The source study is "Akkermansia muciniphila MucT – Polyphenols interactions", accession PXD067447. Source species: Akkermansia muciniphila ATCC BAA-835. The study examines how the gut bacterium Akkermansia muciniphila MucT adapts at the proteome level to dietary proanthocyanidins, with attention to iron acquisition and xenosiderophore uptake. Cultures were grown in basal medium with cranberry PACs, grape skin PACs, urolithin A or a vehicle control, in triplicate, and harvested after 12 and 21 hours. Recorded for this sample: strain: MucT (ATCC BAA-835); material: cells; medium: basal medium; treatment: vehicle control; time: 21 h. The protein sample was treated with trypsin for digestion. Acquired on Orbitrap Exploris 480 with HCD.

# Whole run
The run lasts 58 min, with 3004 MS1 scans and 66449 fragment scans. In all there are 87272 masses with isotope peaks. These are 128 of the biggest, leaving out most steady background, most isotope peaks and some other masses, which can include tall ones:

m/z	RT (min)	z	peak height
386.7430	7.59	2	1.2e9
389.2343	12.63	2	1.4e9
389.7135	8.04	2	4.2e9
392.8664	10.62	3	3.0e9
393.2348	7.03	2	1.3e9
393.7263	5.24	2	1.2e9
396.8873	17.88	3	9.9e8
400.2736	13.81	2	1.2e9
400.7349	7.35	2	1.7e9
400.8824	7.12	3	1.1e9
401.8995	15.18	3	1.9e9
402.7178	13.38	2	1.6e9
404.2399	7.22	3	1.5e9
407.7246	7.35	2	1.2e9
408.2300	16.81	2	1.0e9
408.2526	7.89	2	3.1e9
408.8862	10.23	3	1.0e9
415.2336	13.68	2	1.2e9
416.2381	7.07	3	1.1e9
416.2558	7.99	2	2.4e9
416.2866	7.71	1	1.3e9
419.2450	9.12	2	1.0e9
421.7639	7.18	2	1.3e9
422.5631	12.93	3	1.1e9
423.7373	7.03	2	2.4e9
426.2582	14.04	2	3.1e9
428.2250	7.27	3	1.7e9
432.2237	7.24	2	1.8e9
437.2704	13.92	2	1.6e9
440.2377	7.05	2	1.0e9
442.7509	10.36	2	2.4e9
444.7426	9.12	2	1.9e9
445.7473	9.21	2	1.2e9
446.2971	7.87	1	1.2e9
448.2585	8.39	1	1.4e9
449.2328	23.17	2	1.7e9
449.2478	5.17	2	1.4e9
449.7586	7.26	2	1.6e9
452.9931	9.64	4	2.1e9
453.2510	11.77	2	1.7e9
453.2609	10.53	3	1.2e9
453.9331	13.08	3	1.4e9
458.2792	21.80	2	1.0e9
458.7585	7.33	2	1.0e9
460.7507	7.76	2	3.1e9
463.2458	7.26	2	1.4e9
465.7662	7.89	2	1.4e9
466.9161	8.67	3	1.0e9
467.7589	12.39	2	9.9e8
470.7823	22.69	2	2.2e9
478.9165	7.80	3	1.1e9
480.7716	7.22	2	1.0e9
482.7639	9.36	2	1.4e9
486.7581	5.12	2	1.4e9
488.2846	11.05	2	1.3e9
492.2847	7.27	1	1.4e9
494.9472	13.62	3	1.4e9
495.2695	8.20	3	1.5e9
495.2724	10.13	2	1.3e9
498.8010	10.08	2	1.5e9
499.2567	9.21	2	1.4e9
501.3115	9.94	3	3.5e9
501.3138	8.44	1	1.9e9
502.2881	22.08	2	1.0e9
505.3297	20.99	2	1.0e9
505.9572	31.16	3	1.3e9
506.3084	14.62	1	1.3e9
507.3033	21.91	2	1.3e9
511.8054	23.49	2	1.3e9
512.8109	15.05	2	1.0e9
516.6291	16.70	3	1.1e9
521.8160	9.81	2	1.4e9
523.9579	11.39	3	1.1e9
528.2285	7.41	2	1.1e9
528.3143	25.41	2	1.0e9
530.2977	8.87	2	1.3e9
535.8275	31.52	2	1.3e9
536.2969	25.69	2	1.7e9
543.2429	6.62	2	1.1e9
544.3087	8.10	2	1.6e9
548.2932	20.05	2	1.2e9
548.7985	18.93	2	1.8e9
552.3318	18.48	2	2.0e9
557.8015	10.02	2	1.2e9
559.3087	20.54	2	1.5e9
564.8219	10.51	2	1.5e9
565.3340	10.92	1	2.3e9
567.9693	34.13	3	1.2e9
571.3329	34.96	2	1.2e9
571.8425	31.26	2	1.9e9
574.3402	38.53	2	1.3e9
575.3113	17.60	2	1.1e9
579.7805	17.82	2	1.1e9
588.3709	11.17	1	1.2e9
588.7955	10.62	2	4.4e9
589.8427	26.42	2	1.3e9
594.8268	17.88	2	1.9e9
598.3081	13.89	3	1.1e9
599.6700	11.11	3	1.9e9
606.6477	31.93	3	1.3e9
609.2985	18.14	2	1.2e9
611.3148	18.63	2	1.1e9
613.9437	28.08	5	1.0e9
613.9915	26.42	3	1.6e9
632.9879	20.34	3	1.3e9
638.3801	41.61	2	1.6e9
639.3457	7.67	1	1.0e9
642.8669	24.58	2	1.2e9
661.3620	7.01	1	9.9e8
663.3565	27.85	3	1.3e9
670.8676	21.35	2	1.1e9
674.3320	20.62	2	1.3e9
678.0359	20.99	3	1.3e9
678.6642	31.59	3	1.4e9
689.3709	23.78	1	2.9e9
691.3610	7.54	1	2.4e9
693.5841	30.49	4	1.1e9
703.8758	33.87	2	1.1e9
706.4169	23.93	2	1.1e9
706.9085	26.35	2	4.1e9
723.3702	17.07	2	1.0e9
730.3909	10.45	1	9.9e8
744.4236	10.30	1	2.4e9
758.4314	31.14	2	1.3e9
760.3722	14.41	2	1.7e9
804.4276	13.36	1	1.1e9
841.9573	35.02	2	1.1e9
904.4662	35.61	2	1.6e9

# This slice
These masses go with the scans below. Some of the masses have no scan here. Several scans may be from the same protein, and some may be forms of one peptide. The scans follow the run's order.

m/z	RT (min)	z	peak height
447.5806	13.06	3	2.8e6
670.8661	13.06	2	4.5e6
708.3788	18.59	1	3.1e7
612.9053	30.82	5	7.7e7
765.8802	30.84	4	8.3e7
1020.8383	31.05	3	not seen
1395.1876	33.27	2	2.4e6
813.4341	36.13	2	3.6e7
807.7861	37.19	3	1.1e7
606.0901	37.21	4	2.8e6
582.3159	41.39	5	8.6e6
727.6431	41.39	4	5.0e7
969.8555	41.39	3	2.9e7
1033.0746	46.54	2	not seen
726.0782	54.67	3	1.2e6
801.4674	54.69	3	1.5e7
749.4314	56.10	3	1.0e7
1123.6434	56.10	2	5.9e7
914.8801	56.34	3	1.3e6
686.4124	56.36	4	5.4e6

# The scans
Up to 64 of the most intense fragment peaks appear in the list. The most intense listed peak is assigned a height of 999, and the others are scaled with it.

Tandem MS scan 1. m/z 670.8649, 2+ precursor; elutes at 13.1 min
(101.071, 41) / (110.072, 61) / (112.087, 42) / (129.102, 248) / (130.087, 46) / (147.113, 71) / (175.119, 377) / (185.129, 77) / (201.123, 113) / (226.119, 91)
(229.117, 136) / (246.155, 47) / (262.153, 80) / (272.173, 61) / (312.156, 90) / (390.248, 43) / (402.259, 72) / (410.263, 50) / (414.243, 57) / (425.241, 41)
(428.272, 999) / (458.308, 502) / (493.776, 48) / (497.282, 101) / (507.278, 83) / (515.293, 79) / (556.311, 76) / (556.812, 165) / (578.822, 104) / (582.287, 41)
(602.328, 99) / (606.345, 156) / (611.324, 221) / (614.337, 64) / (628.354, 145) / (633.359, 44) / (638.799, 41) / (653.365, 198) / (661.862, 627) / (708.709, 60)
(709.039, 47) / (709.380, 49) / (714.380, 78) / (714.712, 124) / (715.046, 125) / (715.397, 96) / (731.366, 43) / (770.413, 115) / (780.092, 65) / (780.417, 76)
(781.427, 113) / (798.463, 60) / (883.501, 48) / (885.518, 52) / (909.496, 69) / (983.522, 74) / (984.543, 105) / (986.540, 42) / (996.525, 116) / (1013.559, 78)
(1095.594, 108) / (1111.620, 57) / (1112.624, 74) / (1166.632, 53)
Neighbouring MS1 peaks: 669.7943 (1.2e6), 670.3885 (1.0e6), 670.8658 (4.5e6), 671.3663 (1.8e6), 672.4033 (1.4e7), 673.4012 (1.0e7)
Putative IDs:
#1 EVVSQGLPERAR: 90%
Protein: Acetylornithine and succinylornithine aminotransferase (Amuc_0872, B2UQH0)
Ions assigned: parent-H2O 2+ = 661.862 | y1 = 175.119 | y5-NH3 = 611.324 | y10 2+ = 556.812 | y11 2+ = 606.345 | y5 = 628.354 | b2 = 229.117 | y9-NH3 = 996.525 | y7-NH3 = 781.427 | a2 = 201.123 | b10 = 1095.594 | y9 2+ = 507.278 | y9 = 1013.559 | y10 = 1112.624 | y3 = 402.259 | y8-NH3 = 909.496 | y7 = 798.463 | b11 = 1166.632 | y2 = 246.155 | imm(R-NH3) = 112.087 | imm(Q) = 101.071 | b6-H2O = 582.287

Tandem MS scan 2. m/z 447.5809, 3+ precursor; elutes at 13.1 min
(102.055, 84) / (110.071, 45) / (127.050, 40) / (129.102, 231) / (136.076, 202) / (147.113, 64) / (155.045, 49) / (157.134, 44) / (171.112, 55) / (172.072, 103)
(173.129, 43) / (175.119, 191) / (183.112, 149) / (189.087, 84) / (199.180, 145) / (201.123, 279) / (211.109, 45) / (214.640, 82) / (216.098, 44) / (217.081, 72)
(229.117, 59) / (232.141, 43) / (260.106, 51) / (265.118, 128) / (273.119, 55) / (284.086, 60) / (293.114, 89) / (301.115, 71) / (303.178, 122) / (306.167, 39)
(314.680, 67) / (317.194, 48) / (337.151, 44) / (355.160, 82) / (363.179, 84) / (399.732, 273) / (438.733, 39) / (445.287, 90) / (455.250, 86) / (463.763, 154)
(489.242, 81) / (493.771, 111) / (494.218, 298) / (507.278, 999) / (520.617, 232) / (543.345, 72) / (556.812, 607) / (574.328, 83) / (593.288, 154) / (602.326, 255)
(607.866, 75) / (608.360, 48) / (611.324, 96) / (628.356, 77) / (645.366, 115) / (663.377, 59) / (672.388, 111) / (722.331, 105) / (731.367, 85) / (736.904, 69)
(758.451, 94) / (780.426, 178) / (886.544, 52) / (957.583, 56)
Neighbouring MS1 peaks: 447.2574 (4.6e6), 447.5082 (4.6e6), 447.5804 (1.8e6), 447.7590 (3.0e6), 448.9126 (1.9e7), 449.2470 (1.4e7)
The same neutral mass as scan 1, in a different charge state and at about the same time. Recurring here: scan 1's b2, y1, y5, y9 2+ and y10 2+.
Putative IDs:
#1 EVVSQGLPERAR: 99%
Protein: Acetylornithine and succinylornithine aminotransferase (Amuc_0872, B2UQH0)
Ions assigned: y9 2+ = 507.278 | y10 2+ = 556.812 | a2 = 201.123 | y7 2+ = 399.732 | y1 = 175.119 | y8 2+ = 463.763 | y5-NH3 = 611.324 | y8-NH3 2+ = 455.250 | a1 = 102.055 | y5 = 628.356 | y5 2+ = 314.680 | b2 = 229.117 | internal SQG = 273.119 | b2-H2O = 211.109 | y5-NH3 2+ = 306.167
Probably co-isolated: GNEVMMGR/2 at m/z 447.20, with b2 = 172.072 | y2 = 232.141 | b3 = 301.115 | y3 = 363.179 | y4 = 494.218 | y5 = 593.288 | y6 = 722.331

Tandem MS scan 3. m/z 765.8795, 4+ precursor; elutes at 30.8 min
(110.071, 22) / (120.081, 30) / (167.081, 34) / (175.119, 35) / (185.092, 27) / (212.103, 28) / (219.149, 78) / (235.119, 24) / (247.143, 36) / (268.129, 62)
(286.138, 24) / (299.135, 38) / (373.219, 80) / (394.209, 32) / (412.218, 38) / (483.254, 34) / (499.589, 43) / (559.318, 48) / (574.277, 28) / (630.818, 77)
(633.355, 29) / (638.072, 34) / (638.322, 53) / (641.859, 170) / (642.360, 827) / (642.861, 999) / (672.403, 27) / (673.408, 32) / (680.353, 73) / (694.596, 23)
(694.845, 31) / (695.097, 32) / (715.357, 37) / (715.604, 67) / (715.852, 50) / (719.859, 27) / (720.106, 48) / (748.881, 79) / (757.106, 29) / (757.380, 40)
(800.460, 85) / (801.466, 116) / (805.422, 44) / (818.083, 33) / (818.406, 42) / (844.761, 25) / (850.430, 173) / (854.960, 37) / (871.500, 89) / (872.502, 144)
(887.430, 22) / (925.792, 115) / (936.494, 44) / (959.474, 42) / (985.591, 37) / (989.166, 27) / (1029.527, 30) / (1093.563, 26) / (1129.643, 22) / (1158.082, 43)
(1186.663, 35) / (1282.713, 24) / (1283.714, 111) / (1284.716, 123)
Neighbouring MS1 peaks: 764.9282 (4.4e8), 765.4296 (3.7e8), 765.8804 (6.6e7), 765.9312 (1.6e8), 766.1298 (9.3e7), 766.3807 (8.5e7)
Putative IDs:
#1 PSTPEPHEQWYVLHVLSGQENSVRDR: 99%
Protein: Transcription termination/antitermination protein NusG (nusG, B2UQY7)
Ions assigned: y21 3+ = 850.430 | y23 3+ = 925.792 | y13 2+ = 748.881 | y11 2+ = 630.818 | y12 2+ = 680.353 | b3-H2O = 268.129 | y24 4+ isotope = 720.106 | y14 2+ = 805.422 | y16 2+ = 936.494 | y13 3+ = 499.589 | y19 2+ = 1158.082 | y24 3+ = 959.474 | y15 2+ = 854.960 | y1 = 175.119 | b2-H2O = 167.081 | y20 3+ = 818.083 | y23 4+ 2nd isotope = 695.097 | y23 4+ isotope = 694.845 | y10 2+ = 574.277 | b2 = 185.092 | y24 4+ = 719.859 | y18 2+ = 1093.563 | b3 = 286.138 | y23 4+ = 694.596 | imm(H) = 110.071
Probably co-isolated: FVPGGSIAGAISVPTR/2 at m/z 764.93, with b2 = 247.143 | y3 = 373.219 | y5 = 559.318 | y6 = 672.403 | y8 = 800.460 | y9 = 871.500 | y14 = 1282.713

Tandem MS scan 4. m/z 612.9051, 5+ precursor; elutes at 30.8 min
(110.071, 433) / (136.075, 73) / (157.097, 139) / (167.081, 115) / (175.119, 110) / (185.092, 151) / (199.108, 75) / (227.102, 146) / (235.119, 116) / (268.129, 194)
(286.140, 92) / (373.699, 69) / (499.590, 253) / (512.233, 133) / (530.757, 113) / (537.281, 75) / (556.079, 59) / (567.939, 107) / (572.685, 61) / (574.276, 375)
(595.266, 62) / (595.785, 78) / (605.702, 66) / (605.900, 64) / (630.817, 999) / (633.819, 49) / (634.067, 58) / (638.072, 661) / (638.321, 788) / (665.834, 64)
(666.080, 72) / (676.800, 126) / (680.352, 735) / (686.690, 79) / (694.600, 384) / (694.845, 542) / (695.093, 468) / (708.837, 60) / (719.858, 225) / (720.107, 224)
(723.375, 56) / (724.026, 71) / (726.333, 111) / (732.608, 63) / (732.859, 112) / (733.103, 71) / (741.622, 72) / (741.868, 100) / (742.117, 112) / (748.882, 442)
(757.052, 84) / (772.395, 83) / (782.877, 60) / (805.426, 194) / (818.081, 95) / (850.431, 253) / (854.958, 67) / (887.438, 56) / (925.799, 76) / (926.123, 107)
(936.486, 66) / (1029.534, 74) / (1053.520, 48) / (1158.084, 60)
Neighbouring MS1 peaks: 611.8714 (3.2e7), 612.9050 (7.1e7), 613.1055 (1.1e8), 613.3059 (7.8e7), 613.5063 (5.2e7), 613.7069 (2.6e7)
The same neutral mass as scan 3, in a different charge state and at about the same time. Shared peaks include scan 3's y13 3+, y14 2+, y15 2+, y16 2+, y19 2+, y20 3+, y21 3+ and y23 3+.
Putative IDs:
#1 PSTPEPHEQWYVLHVLSGQENSVRDR: 99%
Protein: Transcription termination/antitermination protein NusG (nusG, B2UQY7)
Ions assigned: y11 2+ = 630.817 | y12 2+ = 680.352 | y13 2+ = 748.882 | imm(H) = 110.071 | y10 2+ = 574.276 | y13 3+ = 499.590 | y21 3+ = 850.431 | y14 2+ = 805.426 | b3-H2O = 268.129 | b2 = 185.092 | internal PE = 227.102 | a2 = 157.097 | b5 = 512.233 | b11 2+ = 676.800 | internal PH = 235.119 | b2-H2O = 167.081 | y9 2+ = 530.757 | b12 2+ = 726.333 | y1 = 175.119 | b14 3+ = 567.939 | y20 3+ = 818.081 | b3 = 286.140 | y19 3+ = 772.395 | y17 3+ = 686.690 | y23 3+ = 925.799 | internal TP = 199.108 | y14 3+ = 537.281 | y17 2+ = 1029.534 | imm(Y) = 136.075 | y6 2+ = 373.699 | y15 2+ = 854.958 | y16 2+ = 936.486 | b10 2+ = 595.266 | y19 2+ = 1158.084 | b13 2+ = 782.877

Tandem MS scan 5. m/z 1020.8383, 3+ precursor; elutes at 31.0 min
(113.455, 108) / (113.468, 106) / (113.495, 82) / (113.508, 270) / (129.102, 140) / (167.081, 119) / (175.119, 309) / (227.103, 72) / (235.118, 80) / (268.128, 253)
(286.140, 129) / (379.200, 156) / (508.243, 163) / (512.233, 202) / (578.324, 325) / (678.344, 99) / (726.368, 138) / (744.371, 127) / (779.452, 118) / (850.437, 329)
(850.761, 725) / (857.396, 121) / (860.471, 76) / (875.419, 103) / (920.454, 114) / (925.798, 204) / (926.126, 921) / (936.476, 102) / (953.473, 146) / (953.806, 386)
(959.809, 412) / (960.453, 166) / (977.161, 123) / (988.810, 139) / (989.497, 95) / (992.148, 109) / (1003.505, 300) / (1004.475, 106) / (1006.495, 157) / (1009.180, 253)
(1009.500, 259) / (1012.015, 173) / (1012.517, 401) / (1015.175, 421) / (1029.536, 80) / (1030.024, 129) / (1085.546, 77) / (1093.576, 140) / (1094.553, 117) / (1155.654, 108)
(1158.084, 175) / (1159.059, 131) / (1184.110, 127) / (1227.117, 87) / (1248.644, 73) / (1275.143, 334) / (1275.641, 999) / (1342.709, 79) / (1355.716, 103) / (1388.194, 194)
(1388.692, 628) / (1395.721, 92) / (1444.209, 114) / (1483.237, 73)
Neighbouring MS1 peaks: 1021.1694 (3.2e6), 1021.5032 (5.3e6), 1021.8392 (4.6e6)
The same neutral mass as scan 4, in a different charge state and at about the same time. Shared peaks include that scan's b3, b5, y1, y16 2+, y17 2+, y19 2+ and y23 3+.
Putative IDs:
#1 PSTPEPHEQWYVLHVLSGQENSVRDR: 90%
Protein: Transcription termination/antitermination protein NusG (nusG, B2UQY7)
Ions assigned: parent-NH3 3+ = 1015.175 | y21 2+ = 1275.143 | y1 = 175.119 | y8 = 1003.505 | b3-H2O = 268.128 | y23 3+ = 925.798 | b5 = 512.233 | y23 2+ = 1388.194 | y19 2+ = 1158.084 | y18 2+ = 1093.576 | b3 = 286.140 | b8-H2O = 857.396 | b2-H2O = 167.081 | y7 = 875.419 | y16 2+ = 936.476 | y17 2+ = 1029.536

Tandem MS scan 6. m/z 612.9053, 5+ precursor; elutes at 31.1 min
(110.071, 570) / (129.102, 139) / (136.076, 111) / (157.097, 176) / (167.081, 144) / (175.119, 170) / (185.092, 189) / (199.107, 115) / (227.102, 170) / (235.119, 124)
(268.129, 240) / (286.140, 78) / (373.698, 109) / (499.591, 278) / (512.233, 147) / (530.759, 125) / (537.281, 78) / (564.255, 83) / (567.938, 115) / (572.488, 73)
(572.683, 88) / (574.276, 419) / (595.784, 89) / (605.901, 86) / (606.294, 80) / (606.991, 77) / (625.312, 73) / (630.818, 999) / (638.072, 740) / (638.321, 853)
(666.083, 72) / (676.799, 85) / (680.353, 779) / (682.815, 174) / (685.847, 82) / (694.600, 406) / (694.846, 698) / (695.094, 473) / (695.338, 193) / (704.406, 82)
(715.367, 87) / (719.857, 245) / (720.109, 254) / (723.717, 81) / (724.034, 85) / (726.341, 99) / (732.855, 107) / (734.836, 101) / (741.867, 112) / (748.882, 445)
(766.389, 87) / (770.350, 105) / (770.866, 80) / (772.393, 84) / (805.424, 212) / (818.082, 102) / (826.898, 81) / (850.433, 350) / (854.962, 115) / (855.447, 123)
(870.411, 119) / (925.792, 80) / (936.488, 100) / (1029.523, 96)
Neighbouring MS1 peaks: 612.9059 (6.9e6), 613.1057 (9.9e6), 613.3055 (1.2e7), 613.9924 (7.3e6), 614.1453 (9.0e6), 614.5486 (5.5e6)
Same precursor as scan 4 and at about the same time. Shared peaks include that scan's y14 2+, y14 3+, y15 2+, y16 2+, y19 3+, y20 3+, y21 3+ and y23 3+.
Putative IDs:
#1 PSTPEPHEQWYVLHVLSGQENSVRDR: 99%
Protein: Transcription termination/antitermination protein NusG (nusG, B2UQY7)
Ions assigned: y11 2+ = 630.818 | y12 2+ = 680.353 | imm(H) = 110.071 | y13 2+ = 748.882 | y10 2+ = 574.276 | y21 3+ = 850.433 | y13 3+ = 499.591 | b3-H2O = 268.129 | y14 2+ = 805.424 | b2 = 185.092 | a2 = 157.097 | y1 = 175.119 | internal PE = 227.102 | b5 = 512.233 | b2-H2O = 167.081 | y9 2+ = 530.759 | internal PH = 235.119 | y15 2+ = 854.962 | b14 3+ = 567.938 | internal TP = 199.107 | imm(Y) = 136.076 | y6 2+ = 373.698 | y20 3+ = 818.082 | y16 2+ = 936.488 | b12 2+ = 726.341 | b11 2+ = 676.799 | y19 3+ = 772.393 | y23 3+ = 925.792 | b3 = 286.140 | y14 3+ = 537.281

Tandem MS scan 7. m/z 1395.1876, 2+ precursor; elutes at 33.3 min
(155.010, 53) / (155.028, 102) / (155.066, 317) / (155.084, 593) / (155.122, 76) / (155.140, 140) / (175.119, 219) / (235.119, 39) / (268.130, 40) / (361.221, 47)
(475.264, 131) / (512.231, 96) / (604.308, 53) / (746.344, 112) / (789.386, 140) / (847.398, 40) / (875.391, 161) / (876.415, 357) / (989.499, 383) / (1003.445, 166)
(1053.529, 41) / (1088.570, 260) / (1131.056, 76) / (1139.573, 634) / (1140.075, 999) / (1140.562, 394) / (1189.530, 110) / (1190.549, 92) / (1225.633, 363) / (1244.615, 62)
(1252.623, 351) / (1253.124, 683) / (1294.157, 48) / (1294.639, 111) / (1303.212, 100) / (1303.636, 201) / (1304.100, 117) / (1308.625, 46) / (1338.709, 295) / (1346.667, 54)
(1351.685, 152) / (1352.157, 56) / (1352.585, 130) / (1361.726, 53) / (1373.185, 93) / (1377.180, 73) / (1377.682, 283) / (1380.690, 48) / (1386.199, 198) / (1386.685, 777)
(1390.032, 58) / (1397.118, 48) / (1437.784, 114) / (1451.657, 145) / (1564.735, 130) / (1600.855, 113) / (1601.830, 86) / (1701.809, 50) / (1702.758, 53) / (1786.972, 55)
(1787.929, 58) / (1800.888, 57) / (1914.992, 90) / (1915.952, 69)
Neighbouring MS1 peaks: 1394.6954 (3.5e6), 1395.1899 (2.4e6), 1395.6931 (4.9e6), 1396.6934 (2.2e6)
Compared with scan 5, the neutral mass is about 271.13 Da lighter. Recurring here: that scan's b5 and y1. Shifted by that mass, divided by the ion's charge: scan 5's y21 2+ to 1139.573 (y19 2+ here), y23 2+ to 1252.623 (y21 2+ here).
Putative IDs:
#1 PSTPEPHEQWYVLHVLSGQENSVR: 99%
Protein: Transcription termination/antitermination protein NusG (nusG, B2UQY7)
Ions assigned: y19 2+ isotope = 1140.075 | parent-NH3 2+ = 1386.685 | y21 2+ isotope = 1253.124 | y19 2+ = 1139.573 | y9 = 989.499 | y11 = 1225.633 | y8 = 876.415 | y21 2+ = 1252.623 | y12 = 1338.709 | y10 = 1088.570 | y1 = 175.119 | parent-H2O 2+ = 1386.199 | b9 = 1003.445 | b8 = 875.391 | b12 = 1451.657 | y7 = 789.386 | y4 = 475.264 | b11 = 1352.585 | b13 = 1564.735 | y13 = 1437.784 | y14 = 1600.855 | b7 = 746.344 | y22-NH3 2+ = 1294.639 | b10 = 1189.530 | b5 = 512.231 | y16 = 1914.992 | y19-NH3 2+ = 1131.056 | b15 = 1800.888 | y23 2+ = 1346.667 | y5 = 604.308 | b14 = 1701.809 | y22-H2O 2+ = 1294.157 | y3 = 361.221 | b3-H2O = 268.130 | a8 = 847.398 | internal PH = 235.119

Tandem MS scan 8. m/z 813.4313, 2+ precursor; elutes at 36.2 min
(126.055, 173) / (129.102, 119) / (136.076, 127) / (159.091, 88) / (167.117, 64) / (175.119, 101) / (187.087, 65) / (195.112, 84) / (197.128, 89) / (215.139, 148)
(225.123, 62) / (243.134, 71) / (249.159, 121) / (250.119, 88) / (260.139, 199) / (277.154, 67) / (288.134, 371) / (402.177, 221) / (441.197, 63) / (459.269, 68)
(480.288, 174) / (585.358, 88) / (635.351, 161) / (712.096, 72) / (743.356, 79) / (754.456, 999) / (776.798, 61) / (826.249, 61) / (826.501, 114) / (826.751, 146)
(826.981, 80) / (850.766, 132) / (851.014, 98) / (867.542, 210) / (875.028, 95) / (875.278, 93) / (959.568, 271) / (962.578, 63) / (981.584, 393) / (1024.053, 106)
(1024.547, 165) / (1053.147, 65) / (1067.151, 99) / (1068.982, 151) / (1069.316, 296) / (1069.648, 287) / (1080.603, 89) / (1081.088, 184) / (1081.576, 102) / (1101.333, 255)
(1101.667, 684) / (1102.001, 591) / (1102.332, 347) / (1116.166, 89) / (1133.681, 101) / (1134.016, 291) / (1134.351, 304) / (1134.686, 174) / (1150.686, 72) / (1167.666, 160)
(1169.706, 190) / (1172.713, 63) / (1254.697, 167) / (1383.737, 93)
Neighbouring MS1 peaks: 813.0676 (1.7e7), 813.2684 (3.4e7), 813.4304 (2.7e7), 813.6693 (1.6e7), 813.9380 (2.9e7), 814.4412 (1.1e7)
Putative IDs:
#1 EIESWNLPVVQGVR: 90%
Protein: Acetylornithine and succinylornithine aminotransferase (Amuc_0872, B2UQH0)
Ions assigned: y7 = 754.456 | y9 = 981.584 | y8 = 867.542 | y11 = 1254.697 | y10 = 1167.666 | a2 = 215.139 | y1 = 175.119 | y12 = 1383.737 | imm(W) = 159.091 | b2 = 243.134 | y4 = 459.269 | b4-H2O = 441.197 | b2-H2O = 225.123
Probably co-isolated: TWNYPPPPVIIRPQPPPPRPVPPSPIPLPVKPSLYR/5 at m/z 812.87, with b2 = 288.134 | b3 = 402.177 | y5 = 635.351 | y8 = 959.568 | y10 = 1169.706

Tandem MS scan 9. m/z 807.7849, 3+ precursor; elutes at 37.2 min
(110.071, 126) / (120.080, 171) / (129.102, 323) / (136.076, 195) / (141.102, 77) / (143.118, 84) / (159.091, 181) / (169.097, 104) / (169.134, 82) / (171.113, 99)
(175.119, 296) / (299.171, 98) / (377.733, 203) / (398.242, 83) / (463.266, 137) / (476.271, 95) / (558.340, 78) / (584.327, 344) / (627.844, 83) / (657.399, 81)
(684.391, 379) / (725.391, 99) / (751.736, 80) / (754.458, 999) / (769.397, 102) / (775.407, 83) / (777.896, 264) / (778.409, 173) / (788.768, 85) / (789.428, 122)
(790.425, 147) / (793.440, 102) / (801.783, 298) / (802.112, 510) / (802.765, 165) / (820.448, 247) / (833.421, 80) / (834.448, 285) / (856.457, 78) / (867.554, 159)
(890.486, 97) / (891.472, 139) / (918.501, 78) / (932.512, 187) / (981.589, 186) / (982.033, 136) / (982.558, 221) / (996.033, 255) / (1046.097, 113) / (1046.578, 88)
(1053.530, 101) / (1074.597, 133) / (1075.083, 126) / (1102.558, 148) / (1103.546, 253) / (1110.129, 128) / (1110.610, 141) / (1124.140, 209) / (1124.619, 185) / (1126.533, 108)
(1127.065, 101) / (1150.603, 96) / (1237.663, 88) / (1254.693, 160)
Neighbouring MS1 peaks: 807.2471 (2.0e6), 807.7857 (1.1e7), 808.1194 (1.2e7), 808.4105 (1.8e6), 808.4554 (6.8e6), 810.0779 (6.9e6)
Relative to scan 8, this peptide measures about 795.48 Da heavier. Recurring here: that scan's y1, y7, y8 and y9.
Putative IDs:
#1 LGAEIRREIESWNLPVVQGVR: 99%
Protein: Acetylornithine and succinylornithine aminotransferase (Amuc_0872, B2UQH0)
Ions assigned: y7 = 754.458 | parent-NH3 3+ = 802.112 | b10 2+ = 584.327 | parent-H2O 3+ = 801.783 | y1 = 175.119 | b14 2+ = 834.448 | b13 2+ = 777.896 | y7 2+ = 377.733 | b16 2+ = 932.512 | y9 = 981.589 | imm(W) = 159.091 | b11 = 1254.693 | y8 = 867.554 | y15 2+ = 891.472 | b8 2+ = 463.266 | b17 2+ = 982.033 | b19 2+ = 1074.597 | b13-NH3 2+ = 769.397 | b2 = 171.113 | b10-NH3 = 1150.603 | b11-NH3 = 1237.663 | a2 = 143.118 | b11 2+ = 627.844 | y6 = 657.399 | y5 = 558.340

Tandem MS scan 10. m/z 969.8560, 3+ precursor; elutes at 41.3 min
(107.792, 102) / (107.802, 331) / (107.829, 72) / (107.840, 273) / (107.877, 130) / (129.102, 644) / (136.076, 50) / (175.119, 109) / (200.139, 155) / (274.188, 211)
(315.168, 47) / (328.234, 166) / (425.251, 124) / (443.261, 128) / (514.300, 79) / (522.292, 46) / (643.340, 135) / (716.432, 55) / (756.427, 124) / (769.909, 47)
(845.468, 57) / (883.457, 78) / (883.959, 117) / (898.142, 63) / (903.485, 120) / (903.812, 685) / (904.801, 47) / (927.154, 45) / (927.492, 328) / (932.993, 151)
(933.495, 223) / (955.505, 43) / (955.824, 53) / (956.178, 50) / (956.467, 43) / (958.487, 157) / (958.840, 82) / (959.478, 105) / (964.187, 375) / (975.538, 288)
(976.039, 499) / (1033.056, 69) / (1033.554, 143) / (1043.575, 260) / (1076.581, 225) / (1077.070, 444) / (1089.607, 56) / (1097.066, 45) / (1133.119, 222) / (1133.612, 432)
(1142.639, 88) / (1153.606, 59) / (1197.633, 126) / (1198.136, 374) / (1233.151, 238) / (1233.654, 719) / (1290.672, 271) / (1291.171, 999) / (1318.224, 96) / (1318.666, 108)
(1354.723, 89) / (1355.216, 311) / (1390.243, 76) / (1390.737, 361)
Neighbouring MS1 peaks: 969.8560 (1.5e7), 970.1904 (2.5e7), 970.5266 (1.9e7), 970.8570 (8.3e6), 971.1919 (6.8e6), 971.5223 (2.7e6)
Putative IDs:
#1 KAKDAELSDFIYRVEVPTELISEVR: 99%
Protein: Transcription termination/antitermination protein NusG (nusG, B2UQY7)
Ions assigned: y16 2+ isotope = 976.039 | y19 2+ isotope = 1133.612 | parent-NH3 3+ = 964.187 | y16 2+ = 975.538 | y22 2+ = 1290.672 | y9 = 1043.575 | y21 2+ = 1233.151 | y18 2+ = 1076.581 | b16 2+ isotope = 933.495 | y19 2+ = 1133.119 | y2 = 274.188 | b3 = 328.234 | b9 = 958.487 | b2 = 200.139 | b16 2+ = 932.993 | y17 2+ isotope = 1033.554 | b6 = 643.340 | b4 = 443.261 | y20 2+ = 1197.633 | b7 = 756.427 | b4-H2O = 425.251 | b15 2+ isotope = 883.959 | y1 = 175.119 | y23 2+ = 1354.723 | y10 = 1142.639 | b5 = 514.300 | b15 2+ = 883.457 | y24 2+ = 1390.243 | y17 2+ = 1033.056 | y7 = 845.468 | y6 = 716.432 | imm(Y) = 136.076 | internal AKD = 315.168 | y9 2+ = 522.292 | y24 3+ = 927.154

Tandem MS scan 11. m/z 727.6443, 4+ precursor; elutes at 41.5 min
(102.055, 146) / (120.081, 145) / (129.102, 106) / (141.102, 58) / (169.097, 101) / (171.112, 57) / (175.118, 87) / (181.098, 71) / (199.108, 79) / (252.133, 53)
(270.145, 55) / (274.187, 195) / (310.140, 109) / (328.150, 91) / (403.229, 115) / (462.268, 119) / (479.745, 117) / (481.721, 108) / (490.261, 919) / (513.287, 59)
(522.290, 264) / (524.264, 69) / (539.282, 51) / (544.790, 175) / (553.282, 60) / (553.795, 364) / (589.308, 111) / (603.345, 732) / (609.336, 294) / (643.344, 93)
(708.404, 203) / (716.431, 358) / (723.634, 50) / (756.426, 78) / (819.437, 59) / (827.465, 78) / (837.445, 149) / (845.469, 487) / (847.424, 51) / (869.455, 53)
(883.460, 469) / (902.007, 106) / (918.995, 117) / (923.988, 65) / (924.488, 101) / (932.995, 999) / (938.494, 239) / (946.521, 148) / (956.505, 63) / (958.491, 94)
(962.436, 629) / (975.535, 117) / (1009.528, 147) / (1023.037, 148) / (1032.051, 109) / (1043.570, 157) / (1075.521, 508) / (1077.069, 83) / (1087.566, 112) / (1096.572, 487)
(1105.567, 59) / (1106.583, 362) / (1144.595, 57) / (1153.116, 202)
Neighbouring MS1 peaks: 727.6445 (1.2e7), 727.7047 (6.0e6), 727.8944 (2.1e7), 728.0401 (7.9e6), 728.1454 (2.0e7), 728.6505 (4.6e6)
The same neutral mass as scan 10, in a different charge state and at about the same time. Recurring here: that scan's b16 2+, y1, y2, y6, y7, y9, y9 2+ and y16 2+.
Putative IDs:
#1 KAKDAELSDFIYRVEVPTELISEVR: 99%
Protein: Transcription termination/antitermination protein NusG (nusG, B2UQY7)
Ions assigned: b16 2+ = 932.995 | y4 = 490.261 | y5 = 603.345 | b19 2+ = 1096.572 | y7 = 845.469 | b15 2+ = 883.460 | y6 = 716.431 | y9 2+ = 522.290 | b20 2+ = 1153.116 | y2 = 274.187 | y9 = 1043.570 | b18-H2O 2+ = 1023.037 | y8 = 946.521 | imm(E) = 102.055 | imm(F) = 120.081 | b9 2+ = 479.745 | y16 2+ = 975.535 | y3 = 403.229 | b19-H2O 2+ = 1087.566 | b15 3+ = 589.308 | internal PTE-H2O = 310.140 | b18 2+ = 1032.051 | y15 2+ = 902.007 | b16-NH3 2+ = 924.488 | b9 = 958.491 | b6 = 643.344 | internal PTE = 328.150 | y1 = 175.118 | internal PT = 199.108 | b7 = 756.426 | y7-H2O = 827.465 | internal PT-H2O = 181.098 | b16-H2O 2+ = 923.988 | b10 2+ = 553.282 | y9-H2O 2+ = 513.287 | b10 = 1105.567 | b20-NH3 2+ = 1144.595 | internal PT-CO = 171.112

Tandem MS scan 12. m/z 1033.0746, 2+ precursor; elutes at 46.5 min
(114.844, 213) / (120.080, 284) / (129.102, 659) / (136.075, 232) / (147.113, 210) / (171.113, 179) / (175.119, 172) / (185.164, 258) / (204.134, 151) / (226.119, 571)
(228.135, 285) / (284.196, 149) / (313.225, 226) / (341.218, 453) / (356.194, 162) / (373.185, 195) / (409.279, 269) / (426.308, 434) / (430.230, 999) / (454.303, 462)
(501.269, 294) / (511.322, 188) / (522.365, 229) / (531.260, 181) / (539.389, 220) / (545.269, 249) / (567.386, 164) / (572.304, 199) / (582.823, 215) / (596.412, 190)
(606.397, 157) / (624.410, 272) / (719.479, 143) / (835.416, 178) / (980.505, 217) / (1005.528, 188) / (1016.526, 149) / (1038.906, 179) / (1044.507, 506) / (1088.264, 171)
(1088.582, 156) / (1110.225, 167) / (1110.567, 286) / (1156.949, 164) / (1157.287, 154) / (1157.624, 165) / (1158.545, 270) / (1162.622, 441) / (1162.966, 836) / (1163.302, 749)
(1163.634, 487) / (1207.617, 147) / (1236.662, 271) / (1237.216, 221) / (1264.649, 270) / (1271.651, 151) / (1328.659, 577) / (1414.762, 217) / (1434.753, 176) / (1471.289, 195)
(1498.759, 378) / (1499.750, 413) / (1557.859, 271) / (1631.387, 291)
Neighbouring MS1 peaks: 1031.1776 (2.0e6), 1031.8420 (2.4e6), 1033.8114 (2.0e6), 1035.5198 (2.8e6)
Putative IDs:
#1 GLGLLLGIGLNPEM[Oxidation]VAAPEGK: 99%
Protein: Acetylornithine and succinylornithine aminotransferase (Amuc_0872, B2UQH0)
Ions assigned: y4 = 430.230 | y1-H2O = 129.102 | y13 = 1328.659 | y10 = 1044.507 | b5 = 454.303 | b4 = 341.218 | a5 = 426.308 | y15 isotope = 1499.750 | y15 = 1498.759 | y5 = 501.269 | b3 = 228.135 | b7 = 624.410 | y11 = 1158.545 | y13-CH4SO = 1264.649 | a4 = 313.225 | a6 = 539.389 | y10-CH4SO = 980.505 | y1 = 147.113 | y6 = 572.304 | a7 = 596.412 | b2 = 171.113 | y15-CH4SO = 1434.753 | b6 = 567.386 | b7-H2O = 606.397 | y2 = 204.134 | internal LGL = 284.196 | b8-H2O = 719.479

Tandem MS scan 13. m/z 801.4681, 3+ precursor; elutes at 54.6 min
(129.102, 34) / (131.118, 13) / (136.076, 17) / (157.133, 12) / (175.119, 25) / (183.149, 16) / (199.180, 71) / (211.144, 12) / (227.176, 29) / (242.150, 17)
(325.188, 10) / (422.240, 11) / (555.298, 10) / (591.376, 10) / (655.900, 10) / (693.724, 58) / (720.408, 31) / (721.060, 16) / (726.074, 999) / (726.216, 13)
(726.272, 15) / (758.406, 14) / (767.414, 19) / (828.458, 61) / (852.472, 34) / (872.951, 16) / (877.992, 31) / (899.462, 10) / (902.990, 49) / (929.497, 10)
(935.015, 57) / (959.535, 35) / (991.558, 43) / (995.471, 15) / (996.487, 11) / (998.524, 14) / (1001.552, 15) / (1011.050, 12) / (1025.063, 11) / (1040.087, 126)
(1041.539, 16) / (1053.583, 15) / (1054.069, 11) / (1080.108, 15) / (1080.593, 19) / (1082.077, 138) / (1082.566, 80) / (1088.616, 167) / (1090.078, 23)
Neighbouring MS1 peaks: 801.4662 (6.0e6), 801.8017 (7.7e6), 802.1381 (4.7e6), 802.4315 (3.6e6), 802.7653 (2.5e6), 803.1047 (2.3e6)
Putative IDs:
#1 LLPPLNVSEEEIQQALAIIRR: 99%
Protein: Acetylornithine and succinylornithine aminotransferase (Amuc_0872, B2UQH0)
Ions assigned: y19 3+ = 726.074 | y19 2+ = 1088.616 | y18 2+ = 1040.087 | a2 = 199.180 | y14 2+ = 828.458 | y18 3+ = 693.724 | y16 2+ = 935.015 | y17 2+ = 991.558 | y15 2+ = 877.992 | b2 = 227.176 | y1 = 175.119 | internal PPLN = 422.240 | y10 2+ = 591.376 | internal PLN = 325.188 | y11 2+ = 655.900

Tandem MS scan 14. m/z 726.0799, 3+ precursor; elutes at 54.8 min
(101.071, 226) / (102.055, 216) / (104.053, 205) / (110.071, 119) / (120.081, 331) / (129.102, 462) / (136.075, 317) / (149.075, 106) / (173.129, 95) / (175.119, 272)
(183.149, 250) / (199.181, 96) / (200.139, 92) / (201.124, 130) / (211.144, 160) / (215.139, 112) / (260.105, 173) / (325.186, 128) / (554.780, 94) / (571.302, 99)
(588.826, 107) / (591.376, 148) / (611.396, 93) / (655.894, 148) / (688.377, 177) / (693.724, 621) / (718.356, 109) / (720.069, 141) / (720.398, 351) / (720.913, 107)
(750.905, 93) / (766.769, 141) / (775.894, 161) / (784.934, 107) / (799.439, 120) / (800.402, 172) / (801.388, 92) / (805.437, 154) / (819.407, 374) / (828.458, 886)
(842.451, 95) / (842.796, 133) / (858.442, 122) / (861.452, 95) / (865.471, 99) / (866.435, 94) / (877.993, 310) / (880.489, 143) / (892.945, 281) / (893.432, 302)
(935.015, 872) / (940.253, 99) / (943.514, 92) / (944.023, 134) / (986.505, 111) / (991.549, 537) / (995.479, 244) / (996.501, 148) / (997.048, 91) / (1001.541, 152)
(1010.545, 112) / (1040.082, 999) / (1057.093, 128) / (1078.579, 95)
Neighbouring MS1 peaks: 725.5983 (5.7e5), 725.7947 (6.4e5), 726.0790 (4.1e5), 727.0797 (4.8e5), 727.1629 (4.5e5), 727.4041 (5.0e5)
Against scan 13, the neutral mass is about 226.16 Da lighter. The two peak together, so the shorter may have broken off the longer in the ion source. The peaks in common include scan 13's y10 2+, y11 2+, y14 2+, y15 2+, y16 2+, y17 2+, y18 2+ and y18 3+.
Putative IDs:
#1 PPLNVSEEEIQQALAIIRR: 99%
Protein: Acetylornithine and succinylornithine aminotransferase (Amuc_0872, B2UQH0)
Ions assigned: y18 2+ = 1040.082 | y14 2+ = 828.458 | y16 2+ = 935.015 | y18 3+ = 693.724 | y17 2+ = 991.549 | parent-NH3 3+ = 720.398 | y15 2+ = 877.993 | y1 = 175.119 | b9 = 995.479 | imm(Q) = 101.071 | imm(E) = 102.055 | b18 2+ = 1001.541 | y11 2+ = 655.894 | y10 2+ = 591.376 | parent-H2O 3+ = 720.069 | internal PLN = 325.186 | y13 2+ = 784.934 | b8 = 866.435 | y5-NH3 = 611.396

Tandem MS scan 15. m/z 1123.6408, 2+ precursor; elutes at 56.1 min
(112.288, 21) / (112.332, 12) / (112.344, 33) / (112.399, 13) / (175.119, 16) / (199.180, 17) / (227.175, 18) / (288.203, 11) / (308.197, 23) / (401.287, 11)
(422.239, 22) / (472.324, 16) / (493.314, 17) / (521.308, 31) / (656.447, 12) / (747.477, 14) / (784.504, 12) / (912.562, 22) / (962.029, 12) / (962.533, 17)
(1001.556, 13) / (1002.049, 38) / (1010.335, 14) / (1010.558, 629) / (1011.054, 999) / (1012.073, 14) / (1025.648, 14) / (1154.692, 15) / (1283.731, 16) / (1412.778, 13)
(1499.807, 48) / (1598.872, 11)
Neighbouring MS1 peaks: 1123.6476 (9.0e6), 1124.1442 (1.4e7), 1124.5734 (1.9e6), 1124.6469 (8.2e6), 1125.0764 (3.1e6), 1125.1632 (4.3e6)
Compared with scan 13, the neutral mass is about 156.12 Da lighter. Recurring here: scan 13's b2 and y1. Shifted by that mass, divided by the ion's charge: that scan's y18 2+ to 962.029 (y17 2+ here), y19 2+ to 1010.558 (y18 2+ here).
Putative IDs:
#1 LLPPLNVSEEEIQQALAIIR: 99%
Protein: Acetylornithine and succinylornithine aminotransferase (Amuc_0872, B2UQH0)
Ions assigned: y18 2+ isotope = 1011.054 | y18 2+ = 1010.558 | y13 = 1499.807 | y18-NH3 2+ = 1002.049 | internal PPLNV = 521.308 | internal LPP = 308.197 | internal PPLN = 422.239 | y8 = 912.562 | b2 = 227.175 | a2 = 199.180 | y17 2+ isotope = 962.533 | y1 = 175.119 | y4 = 472.324 | y11 = 1283.731 | y10 = 1154.692 | b7 = 747.477 | y9 = 1025.648 | y18-H2O 2+ = 1001.556 | y12 = 1412.778 | y7 = 784.504 | y6 = 656.447 | y17 2+ = 962.029 | y2 = 288.203 | y14 = 1598.872 | y3 = 401.287

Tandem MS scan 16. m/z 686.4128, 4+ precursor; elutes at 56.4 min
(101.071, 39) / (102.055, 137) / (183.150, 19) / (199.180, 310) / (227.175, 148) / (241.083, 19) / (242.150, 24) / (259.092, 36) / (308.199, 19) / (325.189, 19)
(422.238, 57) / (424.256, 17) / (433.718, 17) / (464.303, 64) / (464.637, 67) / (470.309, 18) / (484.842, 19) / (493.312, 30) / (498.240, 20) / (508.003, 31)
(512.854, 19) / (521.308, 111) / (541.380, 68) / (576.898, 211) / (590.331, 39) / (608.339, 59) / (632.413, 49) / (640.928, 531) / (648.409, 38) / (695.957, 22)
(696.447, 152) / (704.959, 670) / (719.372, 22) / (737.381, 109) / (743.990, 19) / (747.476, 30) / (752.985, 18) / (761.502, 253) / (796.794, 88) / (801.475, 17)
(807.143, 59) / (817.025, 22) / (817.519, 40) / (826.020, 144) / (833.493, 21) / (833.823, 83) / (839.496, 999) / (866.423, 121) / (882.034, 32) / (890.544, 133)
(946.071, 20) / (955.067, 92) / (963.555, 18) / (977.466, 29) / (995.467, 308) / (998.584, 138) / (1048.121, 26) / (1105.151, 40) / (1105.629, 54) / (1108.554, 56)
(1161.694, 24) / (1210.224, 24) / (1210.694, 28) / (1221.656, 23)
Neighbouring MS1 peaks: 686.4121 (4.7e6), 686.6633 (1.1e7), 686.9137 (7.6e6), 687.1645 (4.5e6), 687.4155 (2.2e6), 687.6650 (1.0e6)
Relative to scan 13, this peptide measures about 340.24 Da heavier. The peaks in common include scan 13's b2. Shifted by that mass, divided by the ion's charge: scan 13's y10 2+ to 761.502 (y13 2+ here), y11 2+ to 826.020 (y14 2+ here), y14 2+ to 998.584 (y17 2+ here), y15 2+ to 1048.121 (y18 2+ here), y16 2+ to 1105.151 (y19 2+ here).
Putative IDs:
#1 LLPPLNVSEEEIQQALAIIRRVLK: 99%
Protein: Acetylornithine and succinylornithine aminotransferase (Amuc_0872, B2UQH0)
Ions assigned: y22 3+ = 839.496 | y12 2+ = 704.959 | y11 2+ = 640.928 | a2 = 199.180 | y13 2+ = 761.502 | y10 2+ = 576.898 | y12-NH3 2+ = 696.447 | b2 = 227.175 | y14 2+ = 826.020 | y17 2+ = 998.584 | imm(E) = 102.055 | y15 2+ = 890.544 | internal PPLNV = 521.308 | y16 2+ = 955.067 | y9 2+ = 541.380 | internal PPLNVS = 608.339 | y21 3+ = 807.143 | internal PPLN = 422.238 | b20-H2O 2+ = 1105.629 | y11-NH3 2+ = 632.413 | y14-NH3 2+ = 817.519 | y19 2+ = 1105.151 | imm(Q) = 101.071 | b6 = 648.409 | internal EE = 259.092 | y15-NH3 2+ = 882.034 | y13 3+ = 508.003 | b7 = 747.476 | y18 2+ = 1048.121 | y21 2+ = 1210.224 | y20 2+ = 1161.694 | internal IQ = 242.150 | b11 = 1221.656 | y14-H2O 2+ = 817.025 | y16-H2O 2+ = 946.071 | internal LPP = 308.199 | internal EE-H2O = 241.083 | y8 2+ = 484.842 | internal PLN = 325.189 | y13-NH3 2+ = 752.985 | y12 3+ = 470.309 | b9 = 963.555 | internal PLNV = 424.256

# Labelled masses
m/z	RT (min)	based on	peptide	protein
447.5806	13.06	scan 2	EVVSQGLPERAR	Acetylornithine and succinylornithine aminotransferase (B2UQH0)
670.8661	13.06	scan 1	EVVSQGLPERAR	Acetylornithine and succinylornithine aminotransferase (B2UQH0)
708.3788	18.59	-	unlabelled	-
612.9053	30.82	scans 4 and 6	PSTPEPHEQWYVLHVLSGQENSVRDR	nusG
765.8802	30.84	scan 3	PSTPEPHEQWYVLHVLSGQENSVRDR	nusG
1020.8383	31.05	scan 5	PSTPEPHEQWYVLHVLSGQENSVRDR	nusG
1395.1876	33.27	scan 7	PSTPEPHEQWYVLHVLSGQENSVR	nusG
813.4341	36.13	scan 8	EIESWNLPVVQGVR	Acetylornithine and succinylornithine aminotransferase (B2UQH0)
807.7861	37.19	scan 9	LGAEIRREIESWNLPVVQGVR	Acetylornithine and succinylornithine aminotransferase (B2UQH0)
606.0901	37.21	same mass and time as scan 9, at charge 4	LGAEIRREIESWNLPVVQGVR	Acetylornithine and succinylornithine aminotransferase (B2UQH0)
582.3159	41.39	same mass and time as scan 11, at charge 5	KAKDAELSDFIYRVEVPTELISEVR	nusG
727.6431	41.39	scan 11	KAKDAELSDFIYRVEVPTELISEVR	nusG
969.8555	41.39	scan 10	KAKDAELSDFIYRVEVPTELISEVR	nusG
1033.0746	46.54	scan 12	GLGLLLGIGLNPEM[Oxidation]VAAPEGK	Acetylornithine and succinylornithine aminotransferase (B2UQH0)
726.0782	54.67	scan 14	PPLNVSEEEIQQALAIIRR	Acetylornithine and succinylornithine aminotransferase (B2UQH0)
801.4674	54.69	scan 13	LLPPLNVSEEEIQQALAIIRR	Acetylornithine and succinylornithine aminotransferase (B2UQH0)
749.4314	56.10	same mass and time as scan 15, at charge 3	LLPPLNVSEEEIQQALAIIR	Acetylornithine and succinylornithine aminotransferase (B2UQH0)
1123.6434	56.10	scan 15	LLPPLNVSEEEIQQALAIIR	Acetylornithine and succinylornithine aminotransferase (B2UQH0)
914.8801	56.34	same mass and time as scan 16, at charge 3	LLPPLNVSEEEIQQALAIIRRVLK	Acetylornithine and succinylornithine aminotransferase (B2UQH0)
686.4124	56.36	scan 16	LLPPLNVSEEEIQQALAIIRRVLK	Acetylornithine and succinylornithine aminotransferase (B2UQH0)

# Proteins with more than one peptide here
- Scans 1, 2, 8, 9, 12, 13, 14, 15 and 16: 8 peptides of Acetylornithine and succinylornithine aminotransferase (Amuc_0872, B2UQH0). These scans cover residues 310-321, 323-364 and 391-414 of its 418 residues.
- Scans 3, 4, 5, 6, 7, 10 and 11: 3 peptides of Transcription termination/antitermination protein NusG (nusG, B2UQY7). These scans cover residues 2-27 and 31-55 of its 189 residues.